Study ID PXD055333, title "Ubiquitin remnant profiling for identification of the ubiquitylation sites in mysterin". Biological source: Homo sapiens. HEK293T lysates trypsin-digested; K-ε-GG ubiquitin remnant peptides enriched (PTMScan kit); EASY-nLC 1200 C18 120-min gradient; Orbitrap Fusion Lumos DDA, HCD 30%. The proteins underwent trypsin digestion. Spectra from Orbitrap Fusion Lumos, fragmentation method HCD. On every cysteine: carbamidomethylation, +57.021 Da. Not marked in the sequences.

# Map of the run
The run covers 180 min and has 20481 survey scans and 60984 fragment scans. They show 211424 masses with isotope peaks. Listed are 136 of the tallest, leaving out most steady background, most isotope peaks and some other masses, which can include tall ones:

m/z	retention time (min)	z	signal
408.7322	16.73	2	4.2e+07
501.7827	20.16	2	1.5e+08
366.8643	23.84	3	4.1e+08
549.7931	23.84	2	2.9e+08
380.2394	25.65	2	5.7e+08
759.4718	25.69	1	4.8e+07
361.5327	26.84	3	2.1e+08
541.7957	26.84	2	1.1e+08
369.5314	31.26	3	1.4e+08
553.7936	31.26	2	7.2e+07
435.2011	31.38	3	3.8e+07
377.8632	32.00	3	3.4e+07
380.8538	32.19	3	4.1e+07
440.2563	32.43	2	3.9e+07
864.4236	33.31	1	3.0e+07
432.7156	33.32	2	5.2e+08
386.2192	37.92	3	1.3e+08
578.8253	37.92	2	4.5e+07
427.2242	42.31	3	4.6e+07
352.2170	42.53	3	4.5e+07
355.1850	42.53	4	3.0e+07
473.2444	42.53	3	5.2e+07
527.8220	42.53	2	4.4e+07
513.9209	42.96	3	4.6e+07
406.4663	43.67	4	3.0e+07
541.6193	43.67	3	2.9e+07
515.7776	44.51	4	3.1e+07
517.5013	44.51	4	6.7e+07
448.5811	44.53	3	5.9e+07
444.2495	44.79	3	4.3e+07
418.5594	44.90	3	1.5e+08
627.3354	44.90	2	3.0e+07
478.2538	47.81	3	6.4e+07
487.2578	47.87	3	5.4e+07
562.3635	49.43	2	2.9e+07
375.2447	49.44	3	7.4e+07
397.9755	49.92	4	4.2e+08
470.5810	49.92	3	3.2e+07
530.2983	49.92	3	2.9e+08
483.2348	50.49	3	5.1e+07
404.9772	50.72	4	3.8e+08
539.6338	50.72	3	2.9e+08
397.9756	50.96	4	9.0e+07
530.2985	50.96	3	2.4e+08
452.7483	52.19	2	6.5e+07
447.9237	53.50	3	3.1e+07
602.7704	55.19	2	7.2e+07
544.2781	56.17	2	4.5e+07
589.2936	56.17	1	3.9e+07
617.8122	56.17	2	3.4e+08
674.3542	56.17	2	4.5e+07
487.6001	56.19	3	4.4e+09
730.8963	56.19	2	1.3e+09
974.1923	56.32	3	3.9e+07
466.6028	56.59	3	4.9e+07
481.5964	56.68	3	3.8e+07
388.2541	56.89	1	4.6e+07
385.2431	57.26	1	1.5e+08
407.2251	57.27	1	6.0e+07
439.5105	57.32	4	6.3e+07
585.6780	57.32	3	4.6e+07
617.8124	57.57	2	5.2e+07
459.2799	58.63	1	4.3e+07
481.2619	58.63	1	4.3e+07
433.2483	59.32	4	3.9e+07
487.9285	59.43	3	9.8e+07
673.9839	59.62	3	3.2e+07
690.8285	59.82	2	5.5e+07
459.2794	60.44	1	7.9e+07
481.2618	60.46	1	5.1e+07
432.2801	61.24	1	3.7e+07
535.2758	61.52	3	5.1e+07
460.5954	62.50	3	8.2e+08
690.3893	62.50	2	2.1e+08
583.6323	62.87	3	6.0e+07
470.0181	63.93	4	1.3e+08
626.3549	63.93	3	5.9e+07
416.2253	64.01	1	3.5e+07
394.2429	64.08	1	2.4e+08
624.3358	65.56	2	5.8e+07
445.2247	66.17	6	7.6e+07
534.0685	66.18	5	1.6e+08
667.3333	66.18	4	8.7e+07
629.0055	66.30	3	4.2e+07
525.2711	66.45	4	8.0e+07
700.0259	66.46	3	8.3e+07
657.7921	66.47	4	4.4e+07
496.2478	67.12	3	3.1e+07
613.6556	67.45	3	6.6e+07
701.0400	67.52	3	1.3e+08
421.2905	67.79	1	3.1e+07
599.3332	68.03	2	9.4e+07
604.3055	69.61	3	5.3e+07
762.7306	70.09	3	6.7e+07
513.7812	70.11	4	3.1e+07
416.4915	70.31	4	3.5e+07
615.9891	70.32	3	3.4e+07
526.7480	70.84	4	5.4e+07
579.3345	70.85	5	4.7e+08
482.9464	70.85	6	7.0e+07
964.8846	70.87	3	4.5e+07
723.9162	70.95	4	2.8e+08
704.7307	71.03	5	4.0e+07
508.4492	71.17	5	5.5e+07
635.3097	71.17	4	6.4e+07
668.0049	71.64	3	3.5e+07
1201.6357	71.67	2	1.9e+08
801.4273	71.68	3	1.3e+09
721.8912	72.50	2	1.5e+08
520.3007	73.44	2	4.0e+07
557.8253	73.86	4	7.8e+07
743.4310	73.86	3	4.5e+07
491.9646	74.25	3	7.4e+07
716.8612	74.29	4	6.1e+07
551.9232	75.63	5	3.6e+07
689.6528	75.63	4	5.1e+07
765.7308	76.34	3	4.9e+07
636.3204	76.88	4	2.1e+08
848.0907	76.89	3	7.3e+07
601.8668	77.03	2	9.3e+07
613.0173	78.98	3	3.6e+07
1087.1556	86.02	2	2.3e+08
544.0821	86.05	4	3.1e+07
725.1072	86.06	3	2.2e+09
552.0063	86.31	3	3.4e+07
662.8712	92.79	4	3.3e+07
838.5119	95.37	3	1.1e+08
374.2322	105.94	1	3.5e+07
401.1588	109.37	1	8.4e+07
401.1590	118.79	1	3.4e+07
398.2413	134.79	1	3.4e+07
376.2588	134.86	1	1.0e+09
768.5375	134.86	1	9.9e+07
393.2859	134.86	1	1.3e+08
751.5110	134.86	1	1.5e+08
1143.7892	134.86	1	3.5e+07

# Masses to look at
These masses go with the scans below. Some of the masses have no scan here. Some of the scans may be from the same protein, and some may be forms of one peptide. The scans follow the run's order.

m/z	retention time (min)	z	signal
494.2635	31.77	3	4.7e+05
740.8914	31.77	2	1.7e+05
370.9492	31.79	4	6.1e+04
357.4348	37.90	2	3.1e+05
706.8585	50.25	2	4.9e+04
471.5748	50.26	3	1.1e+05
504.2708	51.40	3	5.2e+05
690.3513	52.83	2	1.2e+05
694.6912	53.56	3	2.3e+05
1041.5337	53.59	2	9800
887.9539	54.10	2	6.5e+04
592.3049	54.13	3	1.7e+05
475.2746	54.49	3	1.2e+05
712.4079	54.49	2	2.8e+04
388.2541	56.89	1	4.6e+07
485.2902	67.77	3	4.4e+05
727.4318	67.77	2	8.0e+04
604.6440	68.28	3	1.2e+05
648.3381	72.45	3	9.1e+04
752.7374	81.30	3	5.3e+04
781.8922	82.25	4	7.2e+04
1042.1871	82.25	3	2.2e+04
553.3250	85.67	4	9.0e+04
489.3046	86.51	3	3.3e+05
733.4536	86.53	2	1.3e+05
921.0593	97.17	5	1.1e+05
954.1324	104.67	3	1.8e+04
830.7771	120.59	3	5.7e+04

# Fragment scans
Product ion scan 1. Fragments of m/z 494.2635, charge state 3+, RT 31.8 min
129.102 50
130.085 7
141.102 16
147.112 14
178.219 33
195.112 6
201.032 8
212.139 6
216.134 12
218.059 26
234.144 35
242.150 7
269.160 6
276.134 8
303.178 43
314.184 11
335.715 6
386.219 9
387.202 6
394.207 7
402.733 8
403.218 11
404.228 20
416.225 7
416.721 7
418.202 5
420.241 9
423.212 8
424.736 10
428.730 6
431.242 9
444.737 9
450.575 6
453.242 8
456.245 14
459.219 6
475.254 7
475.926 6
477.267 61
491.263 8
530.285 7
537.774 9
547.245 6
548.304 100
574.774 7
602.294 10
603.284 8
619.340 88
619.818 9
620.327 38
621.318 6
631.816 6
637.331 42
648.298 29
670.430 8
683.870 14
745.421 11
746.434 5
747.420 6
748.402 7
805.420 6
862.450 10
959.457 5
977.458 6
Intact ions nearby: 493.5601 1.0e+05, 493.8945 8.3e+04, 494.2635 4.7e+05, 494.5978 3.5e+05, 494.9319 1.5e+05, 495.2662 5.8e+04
Matched peaks: 147.112 is y1+ +K; 234.144 is y2+ +S; 420.241 is y4+ +SV; 477.267 is y5+ +G; 548.304 is y6+ +A; 619.340 is y7+ +A; 431.242 is y8++ +K(gg); 404.228 is b3+ +KFQ; 491.263 is b4+ +S; 862.450 is b6+ +EK(gg); 129.102 is y1-H2O+; 130.085 is y1-NH3+; 216.134 is y2-H2O+; 403.218 is y4-NH3+; 530.285 is y6-H2O+; 386.219 is b3-H2O+; 387.202 is b3-NH3+; 602.294 is b5-H2O+; 603.284 is b5-NH3+; 423.212 is b6-NH3++; 276.134 is internal FQ; 314.184 is internal K(gg)A; 459.219 is internal SEK(gg)
Peptide call: KFQSEK(gg)AAGSVSK
Estimated confidence: very high
Other possibilities: none found
From: Mitochondrial fission 1 protein (FIS1, Q9Y3D6)

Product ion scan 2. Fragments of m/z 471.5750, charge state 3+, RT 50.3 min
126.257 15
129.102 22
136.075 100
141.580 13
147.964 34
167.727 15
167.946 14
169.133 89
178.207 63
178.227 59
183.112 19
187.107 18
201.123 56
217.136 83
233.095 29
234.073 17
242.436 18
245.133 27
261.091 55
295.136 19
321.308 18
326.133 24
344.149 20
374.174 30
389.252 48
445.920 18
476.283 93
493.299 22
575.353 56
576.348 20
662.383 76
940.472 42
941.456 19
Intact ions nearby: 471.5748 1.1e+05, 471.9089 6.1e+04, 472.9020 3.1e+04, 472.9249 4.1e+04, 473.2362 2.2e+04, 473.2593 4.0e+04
Matched peaks: 389.252 is y2+ +K(gg)K; 476.283 is y3+ +S; 575.353 is y4+ +V; 662.383 is y5+ +S; 940.472 is y7+ +DY; 245.133 is b2+ +IM; 374.174 is b3+ +E; 129.102 is y1-H2O+; 217.136 is a2+; 187.107 is internal SV; 233.095 is internal ME-CO; 261.091 is internal ME; 136.075 is immonium Y
Peptide call: IMEVDYSVSK(gg)K
Estimated confidence: high
Other possibilities: none found
From: Insulin-like growth factor 2 mRNA-binding protein 2 (IGF2BP2, Q9Y6M1)

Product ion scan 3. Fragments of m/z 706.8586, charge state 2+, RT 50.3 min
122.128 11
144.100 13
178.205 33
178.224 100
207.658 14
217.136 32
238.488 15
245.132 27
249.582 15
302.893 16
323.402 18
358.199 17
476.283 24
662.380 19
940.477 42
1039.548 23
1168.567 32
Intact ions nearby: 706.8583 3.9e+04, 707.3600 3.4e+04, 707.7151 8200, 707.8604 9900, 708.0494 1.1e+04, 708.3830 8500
Same neutral mass as scan 2, in a different charge state and at about the same time. Shared peaks include that scan's b2+, y3+, y5+ and y7+.
Matched peaks: 476.283 is y3+ +SK(gg)K; 662.380 is y5+ +SV; 940.477 is y7+ +DY; 1039.548 is y8+ +V; 1168.567 is y9+ +E; 245.132 is b2+ +IM; 217.136 is a2+
Peptide call: IMEVDYSVSK(gg)K
Estimated confidence: moderate
Other possibilities: IMEVDYSVSKK(gg), very low
The fragments leave the site open.
From: Insulin-like growth factor 2 mRNA-binding protein 2 (IGF2BP2, Q9Y6M1)

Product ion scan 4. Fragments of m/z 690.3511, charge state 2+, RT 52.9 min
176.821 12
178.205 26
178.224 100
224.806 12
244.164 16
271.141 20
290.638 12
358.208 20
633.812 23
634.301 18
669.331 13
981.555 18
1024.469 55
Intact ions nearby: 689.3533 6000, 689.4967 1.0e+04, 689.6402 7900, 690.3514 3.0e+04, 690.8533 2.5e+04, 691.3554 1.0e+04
Matched peaks: 244.164 is y2+ +PK; 358.208 is y3+ +N; 1024.469 is y8+; 633.812 is y9++ +K(gg)
Peptide call: LK(gg)EENFFNPK
Estimated confidence: high
Other possibilities: none found
From: Insulin-like growth factor 2 mRNA-binding protein 2 (IGF2BP2, Q9Y6M1)

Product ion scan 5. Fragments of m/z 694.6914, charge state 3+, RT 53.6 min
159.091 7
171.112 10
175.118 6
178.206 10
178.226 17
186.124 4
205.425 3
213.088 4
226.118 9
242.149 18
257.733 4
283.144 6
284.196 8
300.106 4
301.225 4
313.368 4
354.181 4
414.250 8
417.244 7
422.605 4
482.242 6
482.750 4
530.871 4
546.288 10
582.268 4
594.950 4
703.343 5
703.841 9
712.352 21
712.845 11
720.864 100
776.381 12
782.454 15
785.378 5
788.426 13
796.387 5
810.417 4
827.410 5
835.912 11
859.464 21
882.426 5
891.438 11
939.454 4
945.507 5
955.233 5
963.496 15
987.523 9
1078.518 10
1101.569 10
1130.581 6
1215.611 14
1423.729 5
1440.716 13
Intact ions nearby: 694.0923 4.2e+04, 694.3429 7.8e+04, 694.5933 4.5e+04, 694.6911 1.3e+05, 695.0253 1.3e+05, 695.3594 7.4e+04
Matched peaks: 175.118 is y1+ +R; 417.244 is y3+ +LE; 546.288 is y4+ +E; 788.426 is y5+ +K(gg); 859.464 is y6+ +A; 987.523 is y7+ +Q; 1101.569 is y8+ +N; 1215.611 is y9+ +N; 1440.716 is y11+ +PQ; 720.864 is y11++; 785.378 is y12++ +E; 835.912 is y13++ +T; 171.112 is b2+ +GL; 284.196 is b3+ +L; 712.352 is y11-NH3++; 776.381 is y12-H2O++; 827.410 is y13-NH3++; 891.438 is y14-NH3++; 963.496 is b9-H2O+; 1078.518 is b10-NH3+; 226.118 is internal PQ; 242.149 is internal LQ
Peptide call: GLLQTEPQNNQAK(gg)ELER
Estimated confidence: very high
Other possibilities: none found
From: Mitochondrial fission 1 protein (FIS1, Q9Y3D6)

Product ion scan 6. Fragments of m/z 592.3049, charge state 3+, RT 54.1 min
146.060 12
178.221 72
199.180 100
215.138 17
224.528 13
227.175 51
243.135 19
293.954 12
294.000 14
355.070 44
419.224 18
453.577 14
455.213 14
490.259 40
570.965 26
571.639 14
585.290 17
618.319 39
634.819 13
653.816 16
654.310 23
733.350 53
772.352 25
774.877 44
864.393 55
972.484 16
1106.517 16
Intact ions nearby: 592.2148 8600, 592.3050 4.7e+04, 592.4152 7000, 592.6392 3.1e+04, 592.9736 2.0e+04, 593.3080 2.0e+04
Matched peaks: 419.224 is y4+; 490.259 is y5+ +A; 618.319 is y7+ +GA; 733.350 is y8+ +D; 864.393 is y9+ +M; 1106.517 is y10+ +K(gg); 653.816 is y12++ +AE; 774.877 is y14++ +LE; 227.175 is b2+ +II; 634.819 is b11-NH3++; 199.180 is a2+; 215.138 is internal LE-CO; 243.135 is internal LE
Peptide call: IILEAEK(gg)MDGAASQGK
Estimated confidence: very high
Other possibilities: none found
From: GTP-binding protein Rheb (RHEB, Q15382)

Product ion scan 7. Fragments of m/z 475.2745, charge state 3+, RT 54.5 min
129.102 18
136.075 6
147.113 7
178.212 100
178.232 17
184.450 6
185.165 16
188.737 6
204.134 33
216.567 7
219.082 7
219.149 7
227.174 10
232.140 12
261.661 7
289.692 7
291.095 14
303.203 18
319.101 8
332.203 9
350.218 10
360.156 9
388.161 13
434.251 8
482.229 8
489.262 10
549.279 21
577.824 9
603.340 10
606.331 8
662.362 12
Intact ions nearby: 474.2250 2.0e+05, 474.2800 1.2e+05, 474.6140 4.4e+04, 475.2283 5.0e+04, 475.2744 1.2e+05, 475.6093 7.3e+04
Matched peaks: 147.113 is y1+ +K; 204.134 is y2+ +G; 303.203 is y3+ +V; 434.251 is y4+ +M; 549.279 is y5+ +D; 662.362 is y6+ +L; 606.331 is y10++; 350.218 is b3+ +VIH; 129.102 is y1-H2O+; 332.203 is b3-H2O+; 185.165 is a2+
Peptide call: VIHGK(gg)LLDMVGK
Estimated confidence: very high
Other possibilities: none found
From: GTP-binding protein Rheb (RHEB, Q15382)

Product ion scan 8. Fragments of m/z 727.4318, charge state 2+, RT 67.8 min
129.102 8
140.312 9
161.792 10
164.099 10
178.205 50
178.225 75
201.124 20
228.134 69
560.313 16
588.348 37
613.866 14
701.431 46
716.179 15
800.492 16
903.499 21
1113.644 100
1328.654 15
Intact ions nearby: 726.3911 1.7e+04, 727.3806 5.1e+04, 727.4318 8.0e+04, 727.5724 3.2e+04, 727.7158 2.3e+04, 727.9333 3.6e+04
Matched peaks: 560.313 is y4+; 903.499 is y7+ +MLV; 1113.644 is y9+ +PI; 613.866 is y10++ +I; 228.134 is b2+ +VQ; 129.102 is y1-H2O+
Peptide call: VQIPIMLVGNK(gg)K
Estimated confidence: high
Other possibilities: none found
From: GTP-binding protein Rheb (RHEB, Q15382)

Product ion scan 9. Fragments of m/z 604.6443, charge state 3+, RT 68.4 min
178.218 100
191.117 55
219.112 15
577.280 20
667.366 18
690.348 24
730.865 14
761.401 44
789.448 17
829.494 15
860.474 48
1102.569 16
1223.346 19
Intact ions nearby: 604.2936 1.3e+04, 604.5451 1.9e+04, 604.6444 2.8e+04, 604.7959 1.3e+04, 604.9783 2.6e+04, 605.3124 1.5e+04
Matched peaks: 577.280 is y5+; 761.401 is y7+ +AL; 860.474 is y8+ +V; 219.112 is b2+ +AF; 191.117 is a2+
Peptide call: AFVDNYK(gg)VALETAEK
Estimated confidence: high
Other possibilities: none found
From: Active breakpoint cluster region-related protein (ABR, Q12979)

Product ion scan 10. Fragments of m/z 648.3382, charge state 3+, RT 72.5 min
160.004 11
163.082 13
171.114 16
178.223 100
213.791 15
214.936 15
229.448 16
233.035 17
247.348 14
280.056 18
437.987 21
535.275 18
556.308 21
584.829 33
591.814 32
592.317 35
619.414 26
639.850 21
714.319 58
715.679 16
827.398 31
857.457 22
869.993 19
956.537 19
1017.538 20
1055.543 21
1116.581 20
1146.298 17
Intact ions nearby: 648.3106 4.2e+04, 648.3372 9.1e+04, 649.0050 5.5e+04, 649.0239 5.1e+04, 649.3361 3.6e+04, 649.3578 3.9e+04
Matched peaks: 714.319 is y6+; 827.398 is y7+ +L; 171.114 is b2+ +GI; 1017.538 is b8+
Peptide call: GIYQK(gg)AIEVLSDEHAR
Estimated confidence: high
Other possibilities: none found
From: Pre-mRNA-splicing factor SYF1 (XAB2, Q9HCS7)

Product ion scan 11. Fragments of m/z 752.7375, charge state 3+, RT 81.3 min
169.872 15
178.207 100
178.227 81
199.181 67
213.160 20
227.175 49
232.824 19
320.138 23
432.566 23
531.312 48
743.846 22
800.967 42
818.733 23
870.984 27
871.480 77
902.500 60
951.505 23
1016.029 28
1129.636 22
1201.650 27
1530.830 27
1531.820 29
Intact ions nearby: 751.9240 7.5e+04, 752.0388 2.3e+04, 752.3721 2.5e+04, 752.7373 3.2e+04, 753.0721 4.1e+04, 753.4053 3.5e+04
Matched peaks: 531.312 is y5+; 902.500 is y7+ +K(gg)E; 1530.830 is y12+; 870.984 is y14++ +PI; 227.175 is b2+ +IL; 199.181 is a2+; 1531.820 is y12+ isotope
Peptide call: ILECPICLELIK(gg)EPVSTK
Estimated confidence: high
Other possibilities: none found
From: Breast cancer type 1 susceptibility protein (BRCA1, P38398)

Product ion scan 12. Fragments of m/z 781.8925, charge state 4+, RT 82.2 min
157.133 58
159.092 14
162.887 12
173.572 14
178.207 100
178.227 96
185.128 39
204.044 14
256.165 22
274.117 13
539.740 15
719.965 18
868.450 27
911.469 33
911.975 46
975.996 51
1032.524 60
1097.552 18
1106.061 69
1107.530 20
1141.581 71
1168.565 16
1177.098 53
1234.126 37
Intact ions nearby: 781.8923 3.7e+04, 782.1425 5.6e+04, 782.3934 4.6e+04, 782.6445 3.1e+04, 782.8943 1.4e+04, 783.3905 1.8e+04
Matched peaks: 911.469 is y15++; 975.996 is y16++ +E; 1032.524 is y17++ +L; 1106.061 is y18++ +F; 1141.581 is y19++ +A; 1177.098 is y20++ +A; 1234.126 is y21++ +N; 185.128 is b2+ +AL; 256.165 is b3+ +A; 1097.552 is y18-NH3++; 157.133 is a2+; 274.117 is internal SW; 159.092 is immonium W; 911.975 is y15++ isotope
Peptide call: ALAESWNAAFLESSAK(gg)ENQTAVDVFRR
Estimated confidence: high
Other possibilities: none found
From: GTP-binding protein Rheb (RHEB, Q15382)

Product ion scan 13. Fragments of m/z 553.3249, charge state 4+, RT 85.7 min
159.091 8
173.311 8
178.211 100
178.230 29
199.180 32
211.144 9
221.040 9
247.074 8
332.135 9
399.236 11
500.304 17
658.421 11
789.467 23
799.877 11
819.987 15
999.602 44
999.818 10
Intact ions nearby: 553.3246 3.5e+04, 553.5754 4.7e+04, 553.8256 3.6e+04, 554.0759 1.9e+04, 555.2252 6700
Matched peaks: 658.421 is y6+; 789.467 is y7+ +M; 999.602 is y9+ +PI; 500.304 is y9++; 819.987 is y14++; 199.180 is a2+; 399.236 is internal VGK(gg)
Peptide call: LLDMVGK(gg)VQIPIMLVGNKK
Estimated confidence: low
Other possibilities: none found
From: GTP-binding protein Rheb (RHEB, Q15382), if the peptide is right

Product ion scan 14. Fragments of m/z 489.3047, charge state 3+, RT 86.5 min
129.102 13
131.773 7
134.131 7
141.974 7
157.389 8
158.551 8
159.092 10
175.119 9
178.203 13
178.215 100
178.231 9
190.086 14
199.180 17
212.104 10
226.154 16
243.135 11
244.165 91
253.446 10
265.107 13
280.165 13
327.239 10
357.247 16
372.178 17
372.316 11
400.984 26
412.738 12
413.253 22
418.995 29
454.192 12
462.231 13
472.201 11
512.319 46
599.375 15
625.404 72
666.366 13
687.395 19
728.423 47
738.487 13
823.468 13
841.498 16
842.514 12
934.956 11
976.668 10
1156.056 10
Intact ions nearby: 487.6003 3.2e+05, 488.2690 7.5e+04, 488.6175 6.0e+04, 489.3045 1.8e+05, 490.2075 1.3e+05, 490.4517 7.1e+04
Matched peaks: 244.165 is y2+ +PK; 357.247 is y3+ +L; 599.375 is y5+ +EL; 728.423 is y6+ +E; 841.498 is y7+ +L; 413.253 is b3+ +K(gg)GI; 512.319 is b4+ +V; 625.404 is b5+ +L; 738.487 is b6+ +L; 129.102 is y1-H2O+; 226.154 is y2-H2O+; 412.738 is y7-NH3++; 243.135 is internal LE; 372.178 is internal LEE
Peptide call: K(gg)GIVLLEELLPK
Estimated confidence: very high
Other possibilities: none found
From: Mitochondrial fission 1 protein (FIS1, Q9Y3D6)

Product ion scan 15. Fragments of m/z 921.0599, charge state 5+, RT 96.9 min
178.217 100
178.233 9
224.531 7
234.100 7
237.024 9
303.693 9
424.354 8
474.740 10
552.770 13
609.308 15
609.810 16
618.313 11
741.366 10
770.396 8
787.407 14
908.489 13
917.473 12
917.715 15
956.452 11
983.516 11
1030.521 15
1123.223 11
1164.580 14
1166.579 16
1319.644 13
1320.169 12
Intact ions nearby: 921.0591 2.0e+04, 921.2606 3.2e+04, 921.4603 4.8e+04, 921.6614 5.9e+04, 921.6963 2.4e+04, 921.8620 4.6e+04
Matched peaks: no ion series assigned
Peptide call: no reliable match

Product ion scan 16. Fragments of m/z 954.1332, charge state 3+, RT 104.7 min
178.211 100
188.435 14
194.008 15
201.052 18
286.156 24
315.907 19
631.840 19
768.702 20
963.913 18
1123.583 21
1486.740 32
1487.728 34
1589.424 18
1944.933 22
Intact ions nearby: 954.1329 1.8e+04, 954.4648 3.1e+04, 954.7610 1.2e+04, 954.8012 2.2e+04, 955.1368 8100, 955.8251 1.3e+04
Matched peaks: 1486.740 is y12+; 1944.933 is y16+; 286.156 is b2+ +VW
Peptide call: VWSMLADLEESLGTFQSTK(gg)AVYDR
Estimated confidence: low
Other possibilities: none found
From: Pre-mRNA-splicing factor SYF1 (XAB2, Q9HCS7), if the peptide is right

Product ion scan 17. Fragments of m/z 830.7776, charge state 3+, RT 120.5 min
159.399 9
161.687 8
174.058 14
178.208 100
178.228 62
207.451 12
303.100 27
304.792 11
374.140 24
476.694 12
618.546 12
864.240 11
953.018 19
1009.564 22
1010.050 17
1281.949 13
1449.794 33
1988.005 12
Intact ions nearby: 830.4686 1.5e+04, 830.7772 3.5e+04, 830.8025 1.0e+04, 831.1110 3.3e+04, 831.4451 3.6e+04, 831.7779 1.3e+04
Matched peaks: 1449.794 is y11+; 953.018 is y15++; 1009.564 is y16++ +L; 174.058 is b1+ +(ac)-M; 303.100 is b2+ +E; 374.140 is b3+ +A
Peptide call: (ac)-MEAVLNELVSVEDLLKFEK(gg)K
Estimated confidence: low
Other possibilities: (ac)-MEAVLNELVSVEDLLK(gg)FEKK, very low
The fragments leave the site open.
From: Mitochondrial fission 1 protein (FIS1, Q9Y3D6)

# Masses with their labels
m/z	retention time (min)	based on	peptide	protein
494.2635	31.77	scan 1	KFQSEK(gg)AAGSVSK	FIS1
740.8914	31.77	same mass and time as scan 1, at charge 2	KFQSEK(gg)AAGSVSK	FIS1
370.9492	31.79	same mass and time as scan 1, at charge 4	KFQSEK(gg)AAGSVSK	FIS1
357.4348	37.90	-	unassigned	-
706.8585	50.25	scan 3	IMEVDYSVSK(gg)K (site uncertain)	IGF2BP2
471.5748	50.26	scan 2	IMEVDYSVSK(gg)K	IGF2BP2
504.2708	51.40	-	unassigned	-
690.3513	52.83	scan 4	LK(gg)EENFFNPK	IGF2BP2
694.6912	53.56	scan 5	GLLQTEPQNNQAK(gg)ELER	FIS1
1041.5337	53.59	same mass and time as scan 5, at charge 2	GLLQTEPQNNQAK(gg)ELER	FIS1
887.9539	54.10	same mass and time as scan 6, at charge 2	IILEAEK(gg)MDGAASQGK	RHEB
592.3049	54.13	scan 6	IILEAEK(gg)MDGAASQGK	RHEB
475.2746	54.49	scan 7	VIHGK(gg)LLDMVGK	RHEB
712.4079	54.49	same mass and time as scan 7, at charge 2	VIHGK(gg)LLDMVGK	RHEB
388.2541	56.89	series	likely an ethoxylated polymer, in a series 44.026 Da apart in neutral mass	-
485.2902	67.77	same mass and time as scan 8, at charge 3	VQIPIMLVGNK(gg)K	RHEB
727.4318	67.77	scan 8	VQIPIMLVGNK(gg)K	RHEB
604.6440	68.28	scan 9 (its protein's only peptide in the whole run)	AFVDNYK(gg)VALETAEK	ABR (rests on one peptide)
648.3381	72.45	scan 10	GIYQK(gg)AIEVLSDEHAR	XAB2
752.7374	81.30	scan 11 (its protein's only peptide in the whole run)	ILECPICLELIK(gg)EPVSTK	BRCA1 (rests on one peptide)
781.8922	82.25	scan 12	ALAESWNAAFLESSAK(gg)ENQTAVDVFRR	RHEB
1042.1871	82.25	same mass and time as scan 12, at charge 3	ALAESWNAAFLESSAK(gg)ENQTAVDVFRR	RHEB
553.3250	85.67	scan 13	LLDMVGK(gg)VQIPIMLVGNKK (uncertain)	RHEB, if the peptide is right
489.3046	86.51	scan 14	K(gg)GIVLLEELLPK	FIS1
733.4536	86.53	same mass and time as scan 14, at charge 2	K(gg)GIVLLEELLPK	FIS1
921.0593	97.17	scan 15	unassigned	-
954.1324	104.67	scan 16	VWSMLADLEESLGTFQSTK(gg)AVYDR (uncertain)	XAB2, if the peptide is right
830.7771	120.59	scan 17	(ac)-MEAVLNELVSVEDLLKFEK(gg)K (site uncertain)	FIS1

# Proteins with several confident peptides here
- Scans 1, 5, 14 and 17: 4 peptides of Mitochondrial fission 1 protein (FIS1, Q9Y3D6). These scans cover residues 1-32, 53-64 and 96-112 of its 152 residues.
- Scans 2, 3 and 4: 2 peptides of Insulin-like growth factor 2 mRNA-binding protein 2 (IGF2BP2, Q9Y6M1). These scans cover residues 68-78 and 496-505 of its 599 residues.
- Scans 6, 7, 8 and 12: 4 peptides of GTP-binding protein Rheb (RHEB, Q15382). These scans cover residues 98-121 and 136-178 of its 184 residues. Scan 13 may belong here too.